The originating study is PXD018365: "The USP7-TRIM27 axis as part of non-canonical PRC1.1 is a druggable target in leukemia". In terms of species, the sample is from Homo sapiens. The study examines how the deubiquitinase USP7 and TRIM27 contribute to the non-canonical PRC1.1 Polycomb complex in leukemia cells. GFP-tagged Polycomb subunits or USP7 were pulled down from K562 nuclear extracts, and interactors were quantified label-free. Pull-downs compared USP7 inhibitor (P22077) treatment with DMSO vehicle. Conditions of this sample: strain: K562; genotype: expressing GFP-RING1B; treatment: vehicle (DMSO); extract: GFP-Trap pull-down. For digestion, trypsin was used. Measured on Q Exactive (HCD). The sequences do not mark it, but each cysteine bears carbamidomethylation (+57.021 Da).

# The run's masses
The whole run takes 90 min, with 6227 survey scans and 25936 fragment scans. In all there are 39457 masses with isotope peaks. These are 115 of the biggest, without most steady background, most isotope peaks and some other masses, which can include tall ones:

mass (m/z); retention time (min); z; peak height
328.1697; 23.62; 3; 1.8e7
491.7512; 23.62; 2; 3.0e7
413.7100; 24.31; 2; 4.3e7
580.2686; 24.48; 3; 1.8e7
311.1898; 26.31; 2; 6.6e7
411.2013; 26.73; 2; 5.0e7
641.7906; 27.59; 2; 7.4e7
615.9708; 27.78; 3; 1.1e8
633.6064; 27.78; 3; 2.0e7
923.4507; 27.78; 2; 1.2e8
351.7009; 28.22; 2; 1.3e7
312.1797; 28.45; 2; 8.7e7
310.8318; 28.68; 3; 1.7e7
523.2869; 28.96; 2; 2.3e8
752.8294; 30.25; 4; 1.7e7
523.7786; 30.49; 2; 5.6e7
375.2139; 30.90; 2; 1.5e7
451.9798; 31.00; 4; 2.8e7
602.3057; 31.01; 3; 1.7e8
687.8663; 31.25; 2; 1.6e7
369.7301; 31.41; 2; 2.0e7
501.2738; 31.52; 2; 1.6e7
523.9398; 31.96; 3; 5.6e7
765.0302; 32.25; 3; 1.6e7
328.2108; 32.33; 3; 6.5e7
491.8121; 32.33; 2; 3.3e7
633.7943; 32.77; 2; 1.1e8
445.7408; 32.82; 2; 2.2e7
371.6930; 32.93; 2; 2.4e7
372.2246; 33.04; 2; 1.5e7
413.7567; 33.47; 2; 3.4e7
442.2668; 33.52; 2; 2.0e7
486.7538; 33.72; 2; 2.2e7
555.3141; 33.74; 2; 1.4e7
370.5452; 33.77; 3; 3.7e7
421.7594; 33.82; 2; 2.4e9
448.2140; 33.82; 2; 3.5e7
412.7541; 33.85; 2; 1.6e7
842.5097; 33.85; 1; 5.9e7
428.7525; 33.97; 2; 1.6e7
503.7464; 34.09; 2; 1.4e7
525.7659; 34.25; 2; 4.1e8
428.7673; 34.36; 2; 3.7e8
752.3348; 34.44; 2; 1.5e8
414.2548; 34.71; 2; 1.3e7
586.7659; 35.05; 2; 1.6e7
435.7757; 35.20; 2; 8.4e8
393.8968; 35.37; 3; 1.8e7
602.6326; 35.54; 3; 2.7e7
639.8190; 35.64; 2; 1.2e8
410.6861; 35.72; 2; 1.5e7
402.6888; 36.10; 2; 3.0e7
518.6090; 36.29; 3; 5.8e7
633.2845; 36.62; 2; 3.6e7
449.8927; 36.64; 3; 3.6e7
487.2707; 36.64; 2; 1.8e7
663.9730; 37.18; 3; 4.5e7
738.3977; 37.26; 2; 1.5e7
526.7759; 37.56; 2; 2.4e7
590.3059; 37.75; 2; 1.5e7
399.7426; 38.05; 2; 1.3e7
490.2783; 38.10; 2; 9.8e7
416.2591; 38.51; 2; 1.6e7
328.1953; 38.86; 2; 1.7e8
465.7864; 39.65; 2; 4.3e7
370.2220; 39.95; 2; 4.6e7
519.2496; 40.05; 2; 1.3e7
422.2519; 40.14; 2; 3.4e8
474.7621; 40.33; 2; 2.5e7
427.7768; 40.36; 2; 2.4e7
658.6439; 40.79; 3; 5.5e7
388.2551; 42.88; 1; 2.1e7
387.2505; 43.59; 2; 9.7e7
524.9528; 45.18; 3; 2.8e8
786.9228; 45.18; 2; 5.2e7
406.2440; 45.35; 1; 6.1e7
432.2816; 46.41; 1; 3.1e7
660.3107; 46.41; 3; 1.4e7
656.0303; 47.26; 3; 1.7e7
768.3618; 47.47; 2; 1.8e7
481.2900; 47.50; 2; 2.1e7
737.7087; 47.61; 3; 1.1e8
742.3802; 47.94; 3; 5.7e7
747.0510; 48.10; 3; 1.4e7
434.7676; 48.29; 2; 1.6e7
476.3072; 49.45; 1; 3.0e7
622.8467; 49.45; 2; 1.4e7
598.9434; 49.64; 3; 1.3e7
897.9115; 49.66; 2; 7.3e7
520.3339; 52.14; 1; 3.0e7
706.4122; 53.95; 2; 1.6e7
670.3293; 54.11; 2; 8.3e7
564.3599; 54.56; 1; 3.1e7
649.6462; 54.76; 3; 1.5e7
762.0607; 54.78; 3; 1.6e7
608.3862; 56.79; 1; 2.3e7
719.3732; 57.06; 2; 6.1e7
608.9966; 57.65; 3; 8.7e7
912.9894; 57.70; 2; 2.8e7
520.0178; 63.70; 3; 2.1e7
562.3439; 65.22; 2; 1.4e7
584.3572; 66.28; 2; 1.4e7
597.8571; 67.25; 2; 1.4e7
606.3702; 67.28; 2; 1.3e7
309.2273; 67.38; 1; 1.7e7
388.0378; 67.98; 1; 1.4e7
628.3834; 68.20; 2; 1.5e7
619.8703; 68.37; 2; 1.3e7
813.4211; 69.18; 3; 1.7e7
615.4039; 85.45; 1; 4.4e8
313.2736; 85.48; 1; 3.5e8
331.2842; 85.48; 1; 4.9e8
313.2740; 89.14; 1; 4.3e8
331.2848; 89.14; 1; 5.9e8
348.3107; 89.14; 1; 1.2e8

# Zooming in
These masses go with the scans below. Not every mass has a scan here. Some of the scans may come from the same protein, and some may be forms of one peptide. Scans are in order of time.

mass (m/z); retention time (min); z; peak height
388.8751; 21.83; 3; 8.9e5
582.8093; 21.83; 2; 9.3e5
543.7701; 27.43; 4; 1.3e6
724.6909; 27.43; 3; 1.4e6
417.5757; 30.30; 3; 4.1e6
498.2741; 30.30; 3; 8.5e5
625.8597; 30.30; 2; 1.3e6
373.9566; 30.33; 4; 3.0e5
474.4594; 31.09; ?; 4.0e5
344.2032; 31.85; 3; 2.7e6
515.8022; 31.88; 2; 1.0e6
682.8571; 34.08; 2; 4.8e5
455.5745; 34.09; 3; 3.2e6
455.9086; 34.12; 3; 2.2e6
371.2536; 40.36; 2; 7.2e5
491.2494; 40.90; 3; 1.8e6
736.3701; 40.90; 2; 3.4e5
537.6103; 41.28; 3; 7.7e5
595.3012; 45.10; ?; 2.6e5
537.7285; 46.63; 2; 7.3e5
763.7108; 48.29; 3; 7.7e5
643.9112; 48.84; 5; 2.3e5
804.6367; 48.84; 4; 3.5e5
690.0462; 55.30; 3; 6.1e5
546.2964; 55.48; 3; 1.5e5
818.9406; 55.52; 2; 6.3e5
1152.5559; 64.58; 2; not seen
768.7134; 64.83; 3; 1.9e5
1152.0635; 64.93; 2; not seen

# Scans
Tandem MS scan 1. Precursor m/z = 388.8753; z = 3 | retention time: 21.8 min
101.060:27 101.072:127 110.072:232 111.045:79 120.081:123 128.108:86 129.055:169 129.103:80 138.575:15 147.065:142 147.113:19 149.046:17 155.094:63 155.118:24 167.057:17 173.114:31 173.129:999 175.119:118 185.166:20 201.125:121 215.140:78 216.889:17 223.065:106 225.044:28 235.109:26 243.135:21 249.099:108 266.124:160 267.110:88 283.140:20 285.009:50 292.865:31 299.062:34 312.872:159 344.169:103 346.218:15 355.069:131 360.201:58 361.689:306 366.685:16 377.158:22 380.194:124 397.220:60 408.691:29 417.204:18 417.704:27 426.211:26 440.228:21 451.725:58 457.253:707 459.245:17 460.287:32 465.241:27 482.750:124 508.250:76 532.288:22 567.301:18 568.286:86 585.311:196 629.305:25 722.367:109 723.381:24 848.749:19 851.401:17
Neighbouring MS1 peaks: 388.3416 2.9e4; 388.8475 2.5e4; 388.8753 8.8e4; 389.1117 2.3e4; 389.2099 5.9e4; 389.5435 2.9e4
Suggested sequence: TVLEHQPGQR, probability 0.99
Peak assignments:
ion	m/z
a2	173.129
y4	457.253
y6^2+	361.689
imm H	110.072
y5	585.311
int. HQ	266.124
imm Q	101.072
int. LEH	380.194
y8^2+	482.750
b2	201.125
y1	175.119
y6	722.367
int. EH-H2O	249.099
int. EH	267.110
y5-NH3	568.286
int. LE-CO	215.140
int. LEHQ	508.250
y3	360.201
y7-NH3^2+	417.704
y7^2+	426.211
y9^2+	532.288
int. LE	243.135
y4-NH3	440.228
int. QPG	283.140
y7-H2O^2+	417.204

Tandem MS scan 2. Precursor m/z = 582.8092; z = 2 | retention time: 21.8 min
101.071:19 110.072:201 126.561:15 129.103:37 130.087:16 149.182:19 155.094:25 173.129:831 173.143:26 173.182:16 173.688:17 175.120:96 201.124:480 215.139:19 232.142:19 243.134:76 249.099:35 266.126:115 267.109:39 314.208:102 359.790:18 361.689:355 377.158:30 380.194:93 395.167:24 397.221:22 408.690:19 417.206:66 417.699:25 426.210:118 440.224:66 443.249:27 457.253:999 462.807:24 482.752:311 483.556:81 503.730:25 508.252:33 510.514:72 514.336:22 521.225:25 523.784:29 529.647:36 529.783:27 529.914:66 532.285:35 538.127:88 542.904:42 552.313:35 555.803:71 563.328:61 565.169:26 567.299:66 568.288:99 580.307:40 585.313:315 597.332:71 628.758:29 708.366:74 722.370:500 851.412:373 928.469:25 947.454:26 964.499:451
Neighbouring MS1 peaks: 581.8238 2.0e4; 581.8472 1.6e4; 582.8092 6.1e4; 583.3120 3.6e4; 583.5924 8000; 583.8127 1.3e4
The same neutral mass as scan 1, in a different charge state and at about the same time. Shared peaks include scan 1's y1, y4, y5, y6, y6^2+, y7^2+, y8^2+ and y9^2+.
Suggested sequence: TVLEHQPGQR, probability 0.99
Peak assignments:
ion	m/z
y4	457.253
a2	173.129
y6	722.370
b2	201.124
y8	964.499
y7	851.412
y6^2+	361.689
y5	585.313
y8^2+	482.752
imm H	110.072
y7^2+	426.210
int. HQ	266.126
b3	314.208
y5-NH3	568.288
y1	175.120
int. LEH	380.194
int. LE	243.134
b6	708.366
y4-NH3	440.224
y7-H2O^2+	417.206
b5	580.307
int. EH	267.109
a5	552.313
int. EH-H2O	249.099
y9^2+	532.285
int. LEHQ	508.252
int. EHQ-H2O	377.158
b4	443.249
y7-NH3^2+	417.699
int. EHQ	395.167
imm Q	101.071
int. LE-CO	215.139

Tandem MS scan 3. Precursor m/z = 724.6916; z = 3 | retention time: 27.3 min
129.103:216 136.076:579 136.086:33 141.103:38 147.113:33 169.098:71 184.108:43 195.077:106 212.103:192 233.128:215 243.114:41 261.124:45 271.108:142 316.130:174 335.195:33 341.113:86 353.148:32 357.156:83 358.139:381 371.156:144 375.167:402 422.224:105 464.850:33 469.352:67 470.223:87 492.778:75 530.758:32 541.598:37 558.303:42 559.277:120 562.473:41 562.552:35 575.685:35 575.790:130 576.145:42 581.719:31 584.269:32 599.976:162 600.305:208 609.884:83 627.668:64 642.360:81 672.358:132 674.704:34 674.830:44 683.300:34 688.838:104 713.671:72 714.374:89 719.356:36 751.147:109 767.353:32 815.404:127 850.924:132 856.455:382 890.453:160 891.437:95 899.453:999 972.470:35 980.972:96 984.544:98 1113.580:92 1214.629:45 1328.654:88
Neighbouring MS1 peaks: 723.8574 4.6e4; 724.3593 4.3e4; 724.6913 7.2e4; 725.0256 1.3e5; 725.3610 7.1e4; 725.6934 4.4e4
Suggested sequence: NPYPASDVNTEKPSIHSSTK, probability 0.99
Peak assignments:
ion	m/z
y17^2+	899.453
imm Y	136.076
b3	375.167
y8	856.455
b3-NH3	358.139
y1-H2O	129.103
int. PY-CO	233.128
b2	212.103
y17-H2O^2+	890.453
int. PASD	371.156
y6	672.358
y16^2+	850.924
y15^2+	815.404
y5	559.277
b2-NH3	195.077
y4	422.224
y9	984.544
y18^2+	980.972
y10	1113.580
y13^2+	714.374
y12	1328.654
int. PASDV	470.223
b3-H2O	357.156
y9^2+	492.778
int. PA	169.098
int. PY	261.124
y11	1214.629
a2	184.108
int. PA-CO	141.103
y18-NH3^2+	972.470
y1	147.113
y3	335.195
int. PASDVN	584.269

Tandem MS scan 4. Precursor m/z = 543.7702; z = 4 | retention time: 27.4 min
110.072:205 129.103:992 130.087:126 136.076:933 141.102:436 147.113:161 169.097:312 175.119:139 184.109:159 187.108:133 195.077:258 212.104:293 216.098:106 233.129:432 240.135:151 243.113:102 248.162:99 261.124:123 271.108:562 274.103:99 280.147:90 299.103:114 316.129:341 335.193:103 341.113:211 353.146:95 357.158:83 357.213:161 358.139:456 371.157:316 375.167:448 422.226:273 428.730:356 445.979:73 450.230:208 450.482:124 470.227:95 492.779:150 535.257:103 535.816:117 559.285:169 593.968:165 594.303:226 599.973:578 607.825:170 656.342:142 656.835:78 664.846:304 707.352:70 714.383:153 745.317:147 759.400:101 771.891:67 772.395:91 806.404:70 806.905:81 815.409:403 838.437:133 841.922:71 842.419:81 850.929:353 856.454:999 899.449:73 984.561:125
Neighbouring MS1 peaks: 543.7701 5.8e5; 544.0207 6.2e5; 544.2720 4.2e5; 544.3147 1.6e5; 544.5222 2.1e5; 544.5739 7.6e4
Same neutral mass as scan 3, in a different charge state and at about the same time. Shared peaks include scan 3's y4, y5, y8, y9^2+, y13^2+, y15^2+, y16^2+ and y17^2+.
Suggested sequence: NPYPASDVNTEKPSIHSSTK, probability 0.99
Peak assignments:
ion	m/z
y8	856.454
y1-H2O	129.103
imm Y	136.076
y17^3+	599.973
b3-NH3	358.139
b3	375.167
int. PA-CO	141.102
int. PY-CO	233.129
y15^2+	815.409
y8^2+	428.730
y16^2+	850.929
int. PASD	371.157
int. PA	169.097
y12^2+	664.846
b2	212.104
y4	422.226
b2-NH3	195.077
y17^4+	450.230
imm H	110.072
y11^2+	607.825
y5	559.285
y1	147.113
a2	184.109
y13^2+	714.383
y9^2+	492.779
b7	745.317
y8-H2O	838.437
y1-NH3	130.087
y17^4+ isotope	450.482
int. PY	261.124
int. NT	216.098
y3	335.193
y7	759.400
y2	248.162
int. ASD	274.103
int. PASDV	470.227
y14^2+ isotope	772.395
y5^2+	280.147
b3-H2O	357.158
y15-H2O^2+ isotope	806.905
y16-NH3^2+	842.419
y17^2+	899.449
y16-H2O^2+	841.922
y15-H2O^2+	806.404
y14^2+	771.891

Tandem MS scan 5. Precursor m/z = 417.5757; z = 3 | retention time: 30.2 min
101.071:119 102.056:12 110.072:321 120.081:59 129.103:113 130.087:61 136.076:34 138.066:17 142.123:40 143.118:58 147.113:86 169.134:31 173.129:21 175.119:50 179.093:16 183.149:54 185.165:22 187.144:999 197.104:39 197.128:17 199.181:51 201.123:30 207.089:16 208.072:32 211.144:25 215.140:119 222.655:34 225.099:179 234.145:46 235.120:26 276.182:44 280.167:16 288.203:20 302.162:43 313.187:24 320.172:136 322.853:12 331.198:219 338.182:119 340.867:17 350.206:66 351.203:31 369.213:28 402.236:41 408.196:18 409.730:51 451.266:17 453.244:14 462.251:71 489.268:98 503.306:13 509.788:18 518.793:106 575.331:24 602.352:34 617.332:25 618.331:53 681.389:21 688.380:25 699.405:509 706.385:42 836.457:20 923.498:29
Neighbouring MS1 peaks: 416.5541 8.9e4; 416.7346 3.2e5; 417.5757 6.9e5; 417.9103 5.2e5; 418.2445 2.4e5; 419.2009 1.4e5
Suggested sequence: TLISHPISAPSK, probability 0.99
Peak assignments:
ion	m/z
a2	187.144
y7	699.405
imm H	110.072
y3	331.198
int. SH	225.099
int. ISH-H2O	320.172
int. ISH	338.182
b2	215.140
y1-H2O	129.103
y10^2+	518.793
y5	489.268
y1	147.113
y9^2+	462.251
y7^2+	350.206
y1-NH3	130.087
int. PI-CO	183.149
y8-H2O^2+	409.730
y2	234.145
y4	402.236
int. SH-CO	197.104
y6	602.352
int. IS	201.123
y9	923.498
int. PISA	369.213
int. HP	235.120
int. PI	211.144
y11^2+	575.331
y3-H2O	313.187
int. IS-CO	173.129
y7-H2O	681.389
y8	836.457
y10-H2O^2+	509.788
int. LISH	451.266
b2-H2O	197.128
int. SH-H2O	207.089
y9-H2O^2+	453.244

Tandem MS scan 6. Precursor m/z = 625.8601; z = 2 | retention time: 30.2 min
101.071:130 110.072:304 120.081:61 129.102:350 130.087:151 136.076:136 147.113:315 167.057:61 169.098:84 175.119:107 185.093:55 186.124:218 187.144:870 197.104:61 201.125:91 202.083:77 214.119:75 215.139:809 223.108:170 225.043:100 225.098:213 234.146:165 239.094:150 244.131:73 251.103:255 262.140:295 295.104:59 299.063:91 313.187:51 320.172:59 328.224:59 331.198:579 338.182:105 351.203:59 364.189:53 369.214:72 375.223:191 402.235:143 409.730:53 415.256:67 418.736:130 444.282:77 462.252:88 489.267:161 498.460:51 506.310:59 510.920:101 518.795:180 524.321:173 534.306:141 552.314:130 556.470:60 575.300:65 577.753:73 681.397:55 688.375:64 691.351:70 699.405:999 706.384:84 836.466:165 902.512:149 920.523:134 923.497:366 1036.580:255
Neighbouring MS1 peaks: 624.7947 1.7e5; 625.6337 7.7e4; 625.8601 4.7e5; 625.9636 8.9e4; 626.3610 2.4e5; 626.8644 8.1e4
The same neutral mass as scan 5, in a different charge state and at about the same time. Recurring here: that scan's y3, y4, y5, y7, y8, y9, y9^2+ and y10^2+.
Suggested sequence: TLISHPISAPSK, probability 0.99
Peak assignments:
ion	m/z
y7	699.405
a2	187.144
b2	215.139
y3	331.198
y9	923.497
y1-H2O	129.102
y1	147.113
imm H	110.072
y10	1036.580
int. SH	225.098
y10^2+	518.795
a5	524.321
y8	836.466
y2	234.146
y5	489.267
y1-NH3	130.087
b9-H2O	902.512
y4	402.235
b5-H2O	534.306
b9	920.523
y8^2+	418.736
b5	552.314
int. ISH	338.182
int. IS	201.125
y9^2+	462.252
int. AP	169.098
int. PISA	369.214
b4	415.256
int. SH-CO	197.104
b3	328.224
int. ISH-H2O	320.172
y7-H2O	681.397
int. PS	185.093
y8-H2O^2+	409.730
y3-H2O	313.187

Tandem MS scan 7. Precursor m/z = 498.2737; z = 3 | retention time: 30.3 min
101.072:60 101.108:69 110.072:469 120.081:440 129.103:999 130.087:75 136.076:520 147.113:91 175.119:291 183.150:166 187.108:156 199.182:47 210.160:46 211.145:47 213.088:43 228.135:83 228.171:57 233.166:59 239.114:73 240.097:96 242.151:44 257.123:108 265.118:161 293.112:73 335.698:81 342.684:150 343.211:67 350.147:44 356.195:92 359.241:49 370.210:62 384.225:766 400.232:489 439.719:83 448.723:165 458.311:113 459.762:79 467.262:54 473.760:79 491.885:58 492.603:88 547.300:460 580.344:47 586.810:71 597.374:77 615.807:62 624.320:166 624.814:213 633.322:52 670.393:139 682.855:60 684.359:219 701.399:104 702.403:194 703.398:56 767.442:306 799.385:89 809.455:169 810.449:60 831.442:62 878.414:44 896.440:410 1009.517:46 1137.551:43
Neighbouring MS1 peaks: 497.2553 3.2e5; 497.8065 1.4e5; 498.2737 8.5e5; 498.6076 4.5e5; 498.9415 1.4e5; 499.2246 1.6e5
Suggested sequence: KVQQLPDHFGPAR, probability 0.99
Peak assignments:
ion	m/z
y4	400.232
imm H	110.072
y5	547.300
imm F	120.081
y8	896.440
y1	175.119
y6	684.359
y11-NH3^2+	624.814
b7	809.455
y8^2+	448.723
y6^2+	342.684
int. QQ	257.123
int. VQQ	356.195
y7	799.385
precursor-NH3^3+	492.603
y8-H2O^2+	439.719
int. VQ	228.135
b8^2+	473.760
b5	597.374
a1	101.108
y3	343.211
int. QQL	370.210
y12^2+	682.855
imm Q	101.072
b2	228.171
b4-NH3	467.262
y11^2+	633.322
b5-NH3	580.344
b2-NH3	211.145
b2-H2O	210.160
y9	1009.517
int. PDH	350.147
int. QL	242.151
int. PD	213.088

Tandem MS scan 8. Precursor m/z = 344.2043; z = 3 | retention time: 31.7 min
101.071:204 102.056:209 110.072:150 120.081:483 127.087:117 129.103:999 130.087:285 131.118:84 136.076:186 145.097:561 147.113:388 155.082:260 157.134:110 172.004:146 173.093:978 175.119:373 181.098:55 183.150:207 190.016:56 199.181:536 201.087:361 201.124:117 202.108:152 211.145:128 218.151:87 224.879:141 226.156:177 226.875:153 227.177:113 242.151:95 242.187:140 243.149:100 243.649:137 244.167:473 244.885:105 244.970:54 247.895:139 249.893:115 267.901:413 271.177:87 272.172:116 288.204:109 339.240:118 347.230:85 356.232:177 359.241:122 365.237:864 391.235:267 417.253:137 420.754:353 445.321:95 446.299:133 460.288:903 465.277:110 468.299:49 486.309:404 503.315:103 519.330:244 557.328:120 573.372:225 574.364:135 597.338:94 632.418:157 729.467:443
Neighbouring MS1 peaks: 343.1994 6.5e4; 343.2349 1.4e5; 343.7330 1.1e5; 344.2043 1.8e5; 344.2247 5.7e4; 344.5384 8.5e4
Suggested sequence: TAEPLKFPK, probability 0.99
Peak assignments:
ion	m/z
y1-H2O	129.103
b2	173.093
y6^2+	365.237
a2	145.097
imm F	120.081
y2	244.167
y6	729.467
int. PLKF	486.309
y1	147.113
y7-H2O^2+	420.754
y1-NH3	130.087
y3	391.235
b2-H2O	155.082
y4	519.330
imm E	102.056
y2-H2O	226.156
y5	632.418
int. PLK	339.240
y8^2+	465.277

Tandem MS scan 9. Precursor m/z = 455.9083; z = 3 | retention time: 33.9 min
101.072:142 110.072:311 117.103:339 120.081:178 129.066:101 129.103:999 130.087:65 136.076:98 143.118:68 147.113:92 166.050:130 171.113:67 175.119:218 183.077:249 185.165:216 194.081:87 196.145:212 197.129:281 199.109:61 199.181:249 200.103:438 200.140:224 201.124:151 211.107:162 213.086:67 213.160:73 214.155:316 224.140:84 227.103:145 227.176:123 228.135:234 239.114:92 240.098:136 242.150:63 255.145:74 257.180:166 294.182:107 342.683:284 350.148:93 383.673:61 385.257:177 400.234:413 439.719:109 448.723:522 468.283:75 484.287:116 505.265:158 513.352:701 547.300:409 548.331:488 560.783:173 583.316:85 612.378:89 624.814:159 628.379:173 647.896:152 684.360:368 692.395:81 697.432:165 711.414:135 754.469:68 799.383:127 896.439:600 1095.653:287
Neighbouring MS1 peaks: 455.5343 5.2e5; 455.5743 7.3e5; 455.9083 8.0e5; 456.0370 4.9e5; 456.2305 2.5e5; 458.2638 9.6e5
Suggested sequence: VQQLPDHFGPAR isolated at M+1, probability 0.98
Peak assignments:
ion	m/z
y8	896.439
y8^2+	448.723
y4	400.234
y5	547.300
y6	684.360
imm H	110.072
y6^2+	342.683
b2	228.135
a2	200.140
y1	175.119
imm F	120.081
y10-NH3^2+	560.783
b2-NH3	211.107
y11-NH3^2+	624.814
y9^2+	505.265
imm Q	101.072
y7	799.383
y8-H2O^2+	439.719
int. PDH	350.148

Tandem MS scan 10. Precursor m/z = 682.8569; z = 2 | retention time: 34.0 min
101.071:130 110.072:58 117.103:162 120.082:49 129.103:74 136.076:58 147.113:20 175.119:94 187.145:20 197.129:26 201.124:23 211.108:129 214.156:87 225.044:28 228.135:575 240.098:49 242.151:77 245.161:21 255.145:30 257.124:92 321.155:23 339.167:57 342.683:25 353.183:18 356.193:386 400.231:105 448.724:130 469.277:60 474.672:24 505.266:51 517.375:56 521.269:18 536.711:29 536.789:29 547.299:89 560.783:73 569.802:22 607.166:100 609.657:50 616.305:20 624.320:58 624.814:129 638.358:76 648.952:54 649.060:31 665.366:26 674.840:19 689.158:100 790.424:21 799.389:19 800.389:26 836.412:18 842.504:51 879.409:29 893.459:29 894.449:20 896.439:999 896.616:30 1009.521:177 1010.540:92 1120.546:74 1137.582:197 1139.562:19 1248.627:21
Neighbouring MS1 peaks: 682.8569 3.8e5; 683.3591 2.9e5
Against scan 7, the neutral mass is about 128.10 Da lighter. Shared peaks include scan 7's y1, y4, y5, y6^2+, y7, y8, y8^2+ and y9. Shifted by that mass: that scan's b5 to 469.277 (b4 here).
Suggested sequence: VQQLPDHFGPAR, probability 0.99
Peak assignments:
ion	m/z
y8	896.439
b2	228.135
b3	356.193
y10	1137.582
y9	1009.521
imm Q	101.071
y8^2+	448.724
b2-NH3	211.108
y11-NH3^2+	624.814
y4	400.231
y1	175.119
int. QQ	257.124
y5	547.299
int. QL-CO	214.156
int. QL	242.151
y10-NH3	1120.546
y10-NH3^2+	560.783
b4	469.277
imm H	110.072
y11-H2O^2+	624.320
b3-NH3	339.167
y9^2+	505.266
imm F	120.082
y8-NH3	879.409
y6^2+	342.683
y7	799.389

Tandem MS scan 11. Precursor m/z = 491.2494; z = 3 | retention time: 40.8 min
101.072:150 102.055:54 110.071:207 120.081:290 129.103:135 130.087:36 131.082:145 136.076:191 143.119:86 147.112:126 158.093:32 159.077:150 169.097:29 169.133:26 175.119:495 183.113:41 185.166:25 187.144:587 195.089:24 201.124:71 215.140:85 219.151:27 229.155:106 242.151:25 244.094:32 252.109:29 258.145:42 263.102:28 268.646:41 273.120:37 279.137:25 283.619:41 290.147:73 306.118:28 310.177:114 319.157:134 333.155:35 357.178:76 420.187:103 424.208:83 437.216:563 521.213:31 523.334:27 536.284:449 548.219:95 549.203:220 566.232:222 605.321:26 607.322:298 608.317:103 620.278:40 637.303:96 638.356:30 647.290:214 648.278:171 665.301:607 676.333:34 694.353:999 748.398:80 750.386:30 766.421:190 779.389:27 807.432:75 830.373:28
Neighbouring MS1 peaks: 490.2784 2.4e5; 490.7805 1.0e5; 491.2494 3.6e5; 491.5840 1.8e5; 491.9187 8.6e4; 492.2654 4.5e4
Suggested sequence: QGHGGEVISAVFDR, probability 0.99
Peak assignments:
ion	m/z
y6	694.353
b7	665.301
y3	437.216
y1	175.119
y4	536.284
y5	607.322
imm F	120.081
b6	566.232
b6-NH3	549.203
b7-H2O	647.290
imm H	110.071
b7-NH3	648.278
int. SA	159.077
a1	101.072
int. SA-CO	131.082
y3-NH3	420.187
a7	637.303
b6-H2O	548.219
b9-H2O^2+	424.208
y7	807.432
y2	290.147
int. IS	201.124
imm E	102.055
int. SAV	258.145
b6^2+	283.619
y4^2+	268.646
int. IS-H2O	183.113
y2-NH3	273.120
b7^2+	333.155
a2	158.093
int. GGE	244.094
int. GHG	252.109
b3-NH3	306.118
int. FD	263.102
int. GH	195.089

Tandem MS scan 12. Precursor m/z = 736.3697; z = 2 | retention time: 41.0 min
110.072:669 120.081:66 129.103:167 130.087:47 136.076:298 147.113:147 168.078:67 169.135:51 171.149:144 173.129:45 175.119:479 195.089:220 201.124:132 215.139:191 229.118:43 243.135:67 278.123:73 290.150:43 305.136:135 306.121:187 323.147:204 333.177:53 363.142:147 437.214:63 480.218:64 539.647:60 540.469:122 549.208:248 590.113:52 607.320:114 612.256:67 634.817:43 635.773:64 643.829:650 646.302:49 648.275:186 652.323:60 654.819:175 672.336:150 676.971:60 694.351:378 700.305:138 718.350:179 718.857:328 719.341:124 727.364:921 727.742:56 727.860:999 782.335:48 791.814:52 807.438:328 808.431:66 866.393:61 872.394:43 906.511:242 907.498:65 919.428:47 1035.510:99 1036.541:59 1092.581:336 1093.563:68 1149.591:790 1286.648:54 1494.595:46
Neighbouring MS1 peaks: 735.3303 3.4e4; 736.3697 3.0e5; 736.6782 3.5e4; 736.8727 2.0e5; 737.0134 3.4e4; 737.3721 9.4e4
The same neutral mass as scan 11, at another charge and at about the same time. The peaks in common include scan 11's y1, y2, y3, y5, y6 and y7.
Suggested sequence: QGHGGEVISAVFDR, probability 0.99
Peak assignments:
ion	m/z
precursor-NH3^2+	727.860
precursor-H2O^2+	727.364
y11	1149.591
imm H	110.072
y12^2+	643.829
y1	175.119
y6	694.351
y10	1092.581
y7	807.438
b6-NH3	549.208
y8	906.511
int. GH	195.089
b3	323.147
b3-NH3	306.121
b7-NH3	648.275
y13^2+	672.336
b4-NH3	363.142
b3-H2O	305.136
int. IS	201.124
y5	607.320
b11	1035.510
b2-H2O	168.078
imm F	120.081
y3	437.214
y12	1286.648
b10-NH3	919.428
int. IS-CO	173.129
int. EV	229.118
y12-H2O^2+	634.817
y2	290.150

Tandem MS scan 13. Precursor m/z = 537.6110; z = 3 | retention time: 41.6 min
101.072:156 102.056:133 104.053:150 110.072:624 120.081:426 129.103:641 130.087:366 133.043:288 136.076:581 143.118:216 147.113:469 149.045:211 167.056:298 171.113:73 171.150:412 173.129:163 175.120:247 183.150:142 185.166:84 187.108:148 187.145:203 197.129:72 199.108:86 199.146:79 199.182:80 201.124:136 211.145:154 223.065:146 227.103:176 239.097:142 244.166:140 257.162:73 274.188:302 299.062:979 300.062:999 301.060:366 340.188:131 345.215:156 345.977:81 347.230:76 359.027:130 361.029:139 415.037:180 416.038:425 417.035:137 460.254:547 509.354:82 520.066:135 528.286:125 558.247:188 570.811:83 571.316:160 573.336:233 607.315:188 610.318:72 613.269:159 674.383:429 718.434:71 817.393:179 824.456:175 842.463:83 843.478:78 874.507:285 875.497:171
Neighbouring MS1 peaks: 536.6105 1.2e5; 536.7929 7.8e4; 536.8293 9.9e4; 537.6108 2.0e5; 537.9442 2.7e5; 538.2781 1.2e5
Suggested sequence: NPHFICPATIGEVR, probability 0.90
Peak assignments:
ion	m/z
imm H	110.072
y4	460.254
y6	674.383
imm F	120.081
y2	274.188
imm C(cam)	133.043
y1	175.120
y5	573.336
int. HFIC	558.247
y8-H2O	824.456
imm E	102.056
y8	842.463
y2-NH3	257.162

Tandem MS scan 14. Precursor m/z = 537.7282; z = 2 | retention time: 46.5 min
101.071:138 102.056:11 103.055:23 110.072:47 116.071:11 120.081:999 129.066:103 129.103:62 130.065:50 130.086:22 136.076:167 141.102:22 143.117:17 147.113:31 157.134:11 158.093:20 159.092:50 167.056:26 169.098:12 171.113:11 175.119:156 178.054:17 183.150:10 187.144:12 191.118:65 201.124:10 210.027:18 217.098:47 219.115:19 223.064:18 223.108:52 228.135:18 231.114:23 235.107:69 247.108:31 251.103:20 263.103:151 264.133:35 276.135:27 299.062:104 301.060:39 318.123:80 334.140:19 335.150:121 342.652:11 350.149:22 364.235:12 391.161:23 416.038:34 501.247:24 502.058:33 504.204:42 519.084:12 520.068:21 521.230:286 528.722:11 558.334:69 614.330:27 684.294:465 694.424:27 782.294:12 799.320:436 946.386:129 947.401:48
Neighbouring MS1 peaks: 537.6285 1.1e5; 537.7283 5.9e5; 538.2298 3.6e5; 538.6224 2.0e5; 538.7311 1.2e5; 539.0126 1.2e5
Suggested sequence: GAFDYWCR, probability 0.99
Peak assignments:
ion	m/z
imm F	120.081
y4	684.294
y5	799.320
y3	521.230
imm Y	136.076
y1	175.119
int. FD	263.103
a2	101.071
y6	946.386
y2	335.150
b2	129.066
y2-NH3	318.123
int. FD-CO	235.107
int. AF-CO	191.118
imm W	159.092
y3-NH3	504.204
b3	276.135
b4	391.161
int. YW	350.149
y1-NH3	158.093
y4-NH3^2+	334.140
int. AF	219.115
y5-NH3	782.294
y4^2+	342.652
precursor-H2O^2+	528.722

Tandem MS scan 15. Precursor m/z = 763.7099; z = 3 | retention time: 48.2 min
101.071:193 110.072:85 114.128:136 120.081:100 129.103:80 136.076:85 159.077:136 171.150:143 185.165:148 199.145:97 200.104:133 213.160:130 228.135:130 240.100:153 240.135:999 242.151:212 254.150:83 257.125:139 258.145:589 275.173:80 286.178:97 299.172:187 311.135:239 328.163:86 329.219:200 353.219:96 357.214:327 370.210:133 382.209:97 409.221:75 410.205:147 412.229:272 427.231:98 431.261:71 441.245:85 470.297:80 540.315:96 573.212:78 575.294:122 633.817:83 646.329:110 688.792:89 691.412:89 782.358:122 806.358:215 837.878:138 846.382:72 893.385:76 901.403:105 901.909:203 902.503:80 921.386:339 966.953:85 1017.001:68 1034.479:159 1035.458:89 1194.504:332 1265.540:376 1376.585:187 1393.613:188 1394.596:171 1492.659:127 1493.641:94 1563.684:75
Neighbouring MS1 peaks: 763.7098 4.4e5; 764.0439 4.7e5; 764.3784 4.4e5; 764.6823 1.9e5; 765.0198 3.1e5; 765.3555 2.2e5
Suggested sequence: ASVVLQQAVQACIDCAYHQK, probability 0.99
Peak assignments:
ion	m/z
b3-H2O	240.135
b3	258.145
y10	1265.540
y7	921.386
y9	1194.504
b4	357.214
y3	412.229
y6	806.358
int. LQ	242.151
y15-NH3^2+	901.909
a4	329.219
imm Q	101.071
y11	1393.613
y11-NH3	1376.585
int. QAV	299.172
y8	1034.479
int. VL-CO	185.165
int. VV-CO	171.150
int. QQ	257.125
y14-NH3^2+	837.878
b2	159.077
int. QA	200.104
int. LQQ	370.210
int. VQ	228.135
int. VL	213.160
y12	1492.659
y4	575.294
y13^2+	782.358
y5	646.329
y15-H2O^2+	901.403
int. QQAV	427.231
int. SVV	286.178
int. VV	199.145
y11-NH3^2+	688.792
int. QQA	328.163
imm H	110.072
imm Y	136.076
int. LQQA	441.245
y16^2+	966.953
b5	470.297
y1-H2O	129.103
y2	275.173
y13	1563.684
y14^2+	846.382

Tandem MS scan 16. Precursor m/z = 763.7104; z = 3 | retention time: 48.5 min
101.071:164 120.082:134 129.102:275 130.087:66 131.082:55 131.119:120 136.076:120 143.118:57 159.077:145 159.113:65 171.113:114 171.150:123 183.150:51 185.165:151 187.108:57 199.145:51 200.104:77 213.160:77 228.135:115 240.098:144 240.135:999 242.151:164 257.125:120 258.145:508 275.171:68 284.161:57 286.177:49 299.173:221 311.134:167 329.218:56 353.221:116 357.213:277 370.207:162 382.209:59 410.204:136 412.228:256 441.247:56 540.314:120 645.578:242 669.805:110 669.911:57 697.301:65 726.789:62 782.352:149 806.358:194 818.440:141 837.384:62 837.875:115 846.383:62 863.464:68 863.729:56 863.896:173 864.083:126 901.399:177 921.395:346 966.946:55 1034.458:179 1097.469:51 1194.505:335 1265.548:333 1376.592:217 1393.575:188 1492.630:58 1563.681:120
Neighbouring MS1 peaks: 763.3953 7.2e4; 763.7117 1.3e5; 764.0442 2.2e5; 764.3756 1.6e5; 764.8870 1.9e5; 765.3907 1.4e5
The same precursor as scan 15 and at about the same time. Shared peaks include scan 15's y7, y8, y9, y10, y13, y13^2+, y14^2+ and y16^2+.
Suggested sequence: ASVVLQQAVQACIDCAYHQK, probability 0.99
Peak assignments:
ion	m/z
b3-H2O	240.135
b3	258.145
y7	921.395
y9	1194.505
y10	1265.548
b4	357.213
y1-H2O	129.102
y3	412.228
int. QAV	299.173
y11-NH3	1376.592
y6	806.358
y11	1393.575
y8	1034.458
y15-H2O^2+	901.399
imm Q	101.071
int. LQ	242.151
int. LQQ	370.207
int. VL-CO	185.165
y13^2+	782.352
b2	159.077
int. VV-CO	171.150
imm Y	136.076
int. QQ	257.125
y13	1563.681
y14-NH3^2+	837.875
int. VQ	228.135
int. AV	171.113
int. QA	200.104
int. VL	213.160
y2	275.171
y1-NH3	130.087
y11^2+	697.301
int. SV-CO	159.113
y14-H2O^2+	837.384
y14^2+	846.383
int. SV	187.108
int. AV-CO	143.118
int. LQQA	441.247
a4	329.218
a2	131.082
y16^2+	966.946
int. VV	199.145
int. SVV	286.177

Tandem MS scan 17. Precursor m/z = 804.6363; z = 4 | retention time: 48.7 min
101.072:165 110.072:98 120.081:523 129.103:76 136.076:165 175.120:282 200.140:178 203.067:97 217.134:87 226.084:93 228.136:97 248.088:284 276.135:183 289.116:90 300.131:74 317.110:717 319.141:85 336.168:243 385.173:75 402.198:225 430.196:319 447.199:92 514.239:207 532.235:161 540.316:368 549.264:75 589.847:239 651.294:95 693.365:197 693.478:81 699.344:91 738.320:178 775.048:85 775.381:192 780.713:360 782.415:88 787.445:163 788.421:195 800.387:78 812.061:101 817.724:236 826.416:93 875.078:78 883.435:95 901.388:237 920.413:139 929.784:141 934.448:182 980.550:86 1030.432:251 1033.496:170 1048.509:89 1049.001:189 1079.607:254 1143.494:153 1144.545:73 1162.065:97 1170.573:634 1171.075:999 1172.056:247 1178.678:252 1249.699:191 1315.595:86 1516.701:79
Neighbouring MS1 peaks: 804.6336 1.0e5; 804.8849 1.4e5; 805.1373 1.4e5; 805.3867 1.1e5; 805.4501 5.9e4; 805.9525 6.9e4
Suggested sequence: SDNLFGNQPFTQTHLSLTAIEYSHSHDR, probability 0.90
Peak assignments:
ion	m/z
y20^2+ isotope	1171.075
b3	317.110
y20^2+	1170.573
imm F	120.081
y20^3+	780.713
b4	430.196
y1	175.120
y8	1030.432
y7	901.388
a4	402.198
y4	514.239
y18^2+ isotope	1049.001
y6	738.320
imm Q	101.072
imm Y	136.076
imm H	110.072
b2	203.067
y20-NH3^2+	1162.065
y15^2+	883.435
y5	651.294
int. FGNQ	447.199
y18^3+	699.344
a3	289.116
y18^2+	1048.509
y11	1315.595
int. FGN	319.141
precursor-NH3^4+	800.387
int. GNQ	300.131

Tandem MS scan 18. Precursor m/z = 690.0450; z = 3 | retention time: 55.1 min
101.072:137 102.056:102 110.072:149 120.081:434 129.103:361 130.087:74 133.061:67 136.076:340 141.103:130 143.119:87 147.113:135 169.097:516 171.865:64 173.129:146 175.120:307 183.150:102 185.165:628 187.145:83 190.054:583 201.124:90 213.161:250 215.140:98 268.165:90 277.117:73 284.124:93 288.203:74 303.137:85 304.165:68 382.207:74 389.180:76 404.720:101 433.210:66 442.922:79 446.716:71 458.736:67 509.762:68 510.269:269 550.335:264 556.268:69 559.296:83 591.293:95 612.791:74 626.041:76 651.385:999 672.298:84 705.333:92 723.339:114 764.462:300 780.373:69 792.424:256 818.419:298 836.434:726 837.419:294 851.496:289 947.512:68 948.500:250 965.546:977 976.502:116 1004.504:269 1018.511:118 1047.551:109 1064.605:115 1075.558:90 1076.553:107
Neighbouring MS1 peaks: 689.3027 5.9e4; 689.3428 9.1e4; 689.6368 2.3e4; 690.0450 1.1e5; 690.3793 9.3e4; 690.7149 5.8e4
Suggested sequence: EQHTLNLPAVNSITYVLR, probability 0.99
Peak assignments:
ion	m/z
y5	651.385
y8	965.546
b7	836.434
int. VL-CO	185.165
int. PA	169.097
imm Y	136.076
y1	175.120
y6	764.462
b7-H2O	818.419
y7	851.496
b9	1004.504
y4	550.335
int. VL	213.161
y8-NH3	948.500
imm H	110.072
int. SI-CO	173.129
imm Q	101.072
int. PA-CO	141.103
y9	1064.605
b6	723.339
a1	102.056
int. TL	215.140
b5-H2O	591.293
b6-H2O	705.333
int. PAV	268.165
int. SI	201.124
int. TL-CO	187.145
int. PAVN	382.207
y2	288.203
b17^2+	947.512
b8-NH3^2+	458.736

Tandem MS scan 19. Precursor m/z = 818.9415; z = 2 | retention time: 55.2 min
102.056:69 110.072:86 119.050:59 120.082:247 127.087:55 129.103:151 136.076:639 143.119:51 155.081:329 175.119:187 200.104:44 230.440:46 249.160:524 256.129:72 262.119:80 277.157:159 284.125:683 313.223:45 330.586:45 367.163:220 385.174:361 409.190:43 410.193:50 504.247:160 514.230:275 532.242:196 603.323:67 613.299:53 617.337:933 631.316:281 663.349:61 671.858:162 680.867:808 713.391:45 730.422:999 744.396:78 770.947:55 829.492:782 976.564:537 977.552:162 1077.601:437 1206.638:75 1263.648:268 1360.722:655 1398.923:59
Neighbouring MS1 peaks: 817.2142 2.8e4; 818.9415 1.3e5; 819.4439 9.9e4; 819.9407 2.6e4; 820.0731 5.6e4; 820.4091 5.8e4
Suggested sequence: YLPGETFVLGNSLAR, probability 0.99
Peak assignments:
ion	m/z
y7	730.422
y6	617.337
y13^2+	680.867
y8	829.492
int. PGE	284.125
y13	1360.722
imm Y	136.076
y9	976.564
a2	249.160
y10	1077.601
int. PGET	385.174
int. PG	155.081
y12	1263.648
imm F	120.082
int. PGETF	532.242
y1	175.119
y13-H2O^2+	671.858
b2	277.157
y11	1206.638
imm E	102.056
int. PG-CO	127.087
y7-NH3	713.391

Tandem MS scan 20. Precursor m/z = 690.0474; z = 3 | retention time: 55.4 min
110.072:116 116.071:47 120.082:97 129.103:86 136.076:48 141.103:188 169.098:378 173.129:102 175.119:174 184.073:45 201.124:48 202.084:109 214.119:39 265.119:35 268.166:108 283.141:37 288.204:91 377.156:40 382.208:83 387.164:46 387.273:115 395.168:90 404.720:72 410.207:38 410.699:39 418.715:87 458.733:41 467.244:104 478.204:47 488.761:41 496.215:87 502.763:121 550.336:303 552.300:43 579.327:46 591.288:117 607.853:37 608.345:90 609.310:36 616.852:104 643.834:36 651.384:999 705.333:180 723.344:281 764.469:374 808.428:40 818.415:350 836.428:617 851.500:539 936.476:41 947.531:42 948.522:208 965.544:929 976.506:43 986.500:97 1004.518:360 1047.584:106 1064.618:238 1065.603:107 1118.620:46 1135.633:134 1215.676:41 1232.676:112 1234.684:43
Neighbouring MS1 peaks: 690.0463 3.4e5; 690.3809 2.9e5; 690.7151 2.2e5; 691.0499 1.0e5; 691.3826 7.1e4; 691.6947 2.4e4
The same precursor as scan 18 and at about the same time. The peaks in common include that scan's y1, y2, y4, y5, y6, y7, y8 and y9.
Suggested sequence: EQHTLNLPAVNSITYVLR, probability 0.99
Peak assignments:
ion	m/z
y5	651.384
y8	965.544
b7	836.428
y7	851.500
int. PA	169.098
y6	764.469
b9	1004.518
b7-H2O	818.415
y4	550.336
b6	723.344
y9	1064.618
y8-NH3	948.522
int. PA-CO	141.103
b6-H2O	705.333
y1	175.119
b9^2+	502.763
b5-H2O	591.288
imm H	110.072
y3	387.273
int. NS	202.084
int. PAV	268.166
y9-NH3	1047.584
y11^2+	616.852
b8^2+	467.244
int. SI-CO	173.129
b9-H2O	986.500
y2	288.204
y11-NH3^2+	608.345
b3	395.168
b7^2+	418.715
b4	496.215
int. PAVN	382.208
int. SI	201.124
imm Y	136.076
b4-H2O	478.204
y10-NH3	1118.620
int. NS-H2O	184.073
b10^2+	552.300
y8-H2O	947.531
b8-NH3^2+	458.733
y11-NH3	1215.676
a7	808.428
b3-H2O	377.156
int. VN	214.119
b7-NH3^2+	410.207
y11-H2O^2+	607.853
b12-H2O^2+	643.834
int. TY	265.119

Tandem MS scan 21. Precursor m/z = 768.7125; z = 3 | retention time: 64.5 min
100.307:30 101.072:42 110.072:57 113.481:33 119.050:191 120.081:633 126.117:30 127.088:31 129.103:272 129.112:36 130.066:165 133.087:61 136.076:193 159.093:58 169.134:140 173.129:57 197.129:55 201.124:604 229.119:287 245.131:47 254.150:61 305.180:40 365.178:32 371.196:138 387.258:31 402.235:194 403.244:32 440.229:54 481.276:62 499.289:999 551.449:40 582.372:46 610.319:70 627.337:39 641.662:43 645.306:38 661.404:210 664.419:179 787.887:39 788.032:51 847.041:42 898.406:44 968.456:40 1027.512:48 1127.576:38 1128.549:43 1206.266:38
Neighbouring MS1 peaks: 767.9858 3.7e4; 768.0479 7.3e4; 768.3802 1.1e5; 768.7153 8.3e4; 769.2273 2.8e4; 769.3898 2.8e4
Suggested sequence: DIFPVGWCSLTGDN(deam)LQPPGTK isolated at M+1, probability 0.70; alternatively DIFPVGWCSLTGDNLQPPGTK isolated at M+2, probability 0.15; alternatively something unlisted, probability 0.15
The 1 Da shift has two readings: isotope or deamidation.
Peak assignments for the first candidate:
ion	m/z
y5	499.289
imm F	120.081
a2	201.124
b2	229.119
y1-H2O	129.103
y4	402.235
int. PV-CO	169.134
y6-NH3	610.319
y5-H2O	481.276
int. PVG	254.150
imm W	159.093
int. PV	197.129
int. PVGW	440.229
y10	1027.512
int. FP	245.131
y11	1128.549
imm Q	101.072
y3	305.180
y6	627.337

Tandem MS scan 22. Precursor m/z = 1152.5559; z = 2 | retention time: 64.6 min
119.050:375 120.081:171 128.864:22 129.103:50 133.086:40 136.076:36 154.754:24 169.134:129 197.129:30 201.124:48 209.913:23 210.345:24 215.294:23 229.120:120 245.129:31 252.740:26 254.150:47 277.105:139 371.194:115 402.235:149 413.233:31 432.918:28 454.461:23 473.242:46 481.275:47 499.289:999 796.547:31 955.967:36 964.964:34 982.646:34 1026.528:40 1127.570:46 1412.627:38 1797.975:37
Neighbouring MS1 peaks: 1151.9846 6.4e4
Suggested sequence: DIFPVGWCSLTGDNLQPPGTK isolated at M+2, probability 0.90
Peak assignments:
ion	m/z
y5	499.289
imm F	120.081
y4	402.235
int. PV-CO	169.134
b2	229.120
y1-H2O	129.103
a2	201.124
y5-H2O	481.275
int. PVG	254.150
y11	1127.570
b4	473.242
y10	1026.528
int. FP	245.129
int. PV	197.129

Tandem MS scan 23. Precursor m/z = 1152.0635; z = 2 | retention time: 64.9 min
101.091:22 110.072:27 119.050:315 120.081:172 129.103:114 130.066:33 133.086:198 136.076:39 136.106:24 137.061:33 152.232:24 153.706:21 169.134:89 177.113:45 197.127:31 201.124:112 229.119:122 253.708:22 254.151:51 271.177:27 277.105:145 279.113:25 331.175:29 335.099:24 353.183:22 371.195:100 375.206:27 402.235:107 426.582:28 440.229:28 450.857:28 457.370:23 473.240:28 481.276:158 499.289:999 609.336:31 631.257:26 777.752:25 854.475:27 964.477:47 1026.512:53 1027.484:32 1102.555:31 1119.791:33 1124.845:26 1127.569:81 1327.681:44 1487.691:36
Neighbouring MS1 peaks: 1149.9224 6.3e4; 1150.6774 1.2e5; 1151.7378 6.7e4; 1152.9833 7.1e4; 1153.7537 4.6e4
Suggested sequence: DIFPVGWCSLTGDNLQPPGTK isolated at M+1, probability 0.90
Peak assignments:
ion	m/z
y5	499.289
imm F	120.081
y5-H2O	481.276
b2	229.119
y1-H2O	129.103
a2	201.124
y4	402.235
int. PV-CO	169.134
y11	1127.569
y10	1026.512
int. PVG	254.151
y13	1327.681
int. PV	197.127
y6-H2O	609.336
b4	473.240
int. PVGW	440.229
y8	854.475
int. PPGT	353.183

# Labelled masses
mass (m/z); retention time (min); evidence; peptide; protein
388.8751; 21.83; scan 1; TVLEHQPGQR; SCMH1
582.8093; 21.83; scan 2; TVLEHQPGQR; SCMH1
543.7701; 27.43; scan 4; NPYPASDVNTEKPSIHSSTK; SCMH1
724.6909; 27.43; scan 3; NPYPASDVNTEKPSIHSSTK; SCMH1
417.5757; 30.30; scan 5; TLISHPISAPSK; SCMH1
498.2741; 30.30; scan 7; KVQQLPDHFGPAR; SCMH1
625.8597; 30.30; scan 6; TLISHPISAPSK; SCMH1
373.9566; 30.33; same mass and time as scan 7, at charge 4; KVQQLPDHFGPAR; SCMH1
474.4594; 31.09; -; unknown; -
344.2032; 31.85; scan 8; TAEPLKFPK; SCMH1
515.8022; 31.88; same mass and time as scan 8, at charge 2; TAEPLKFPK; SCMH1
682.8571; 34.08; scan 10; VQQLPDHFGPAR; SCMH1
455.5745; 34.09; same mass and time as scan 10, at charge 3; VQQLPDHFGPAR; SCMH1
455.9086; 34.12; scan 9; VQQLPDHFGPAR isolated at M+1; SCMH1
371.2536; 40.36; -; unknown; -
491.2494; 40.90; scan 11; QGHGGEVISAVFDR; SCMH1
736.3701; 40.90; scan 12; QGHGGEVISAVFDR; SCMH1
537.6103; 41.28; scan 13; NPHFICPATIGEVR; SCMH1
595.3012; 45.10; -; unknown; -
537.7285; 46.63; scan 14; GAFDYWCR; SCMH1
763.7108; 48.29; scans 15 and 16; ASVVLQQAVQACIDCAYHQK; SCMH1
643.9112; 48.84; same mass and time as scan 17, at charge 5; SDNLFGNQPFTQTHLSLTAIEYSHSHDR; SCMH1
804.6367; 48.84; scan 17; SDNLFGNQPFTQTHLSLTAIEYSHSHDR; SCMH1
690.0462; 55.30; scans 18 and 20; EQHTLNLPAVNSITYVLR; SCMH1
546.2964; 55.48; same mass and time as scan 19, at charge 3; YLPGETFVLGNSLAR; SCMH1
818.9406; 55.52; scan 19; YLPGETFVLGNSLAR; SCMH1
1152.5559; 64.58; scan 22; DIFPVGWCSLTGDNLQPPGTK isolated at M+2; SCMH1
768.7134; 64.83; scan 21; DIFPVGWCSLTGDN(deam)LQPPGTK isolated at M+1 (uncertain); SCMH1
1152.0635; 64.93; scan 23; DIFPVGWCSLTGDNLQPPGTK isolated at M+1; SCMH1

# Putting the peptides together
- Scans 1, 2, 3, 4, 5, 6, 7, 8, 9, 10, 11, 12, 13, 14, 15, 16, 17, 18, 19, 20, 21, 22 and 23: 14 peptides of Polycomb protein SCMH1 (SCMH1, Q96GD3). These scans cover residues 180-193, 206-213, 218-238, 244-273, 287-307, 377-409, 417-448 and 459-501 of its 660 residues.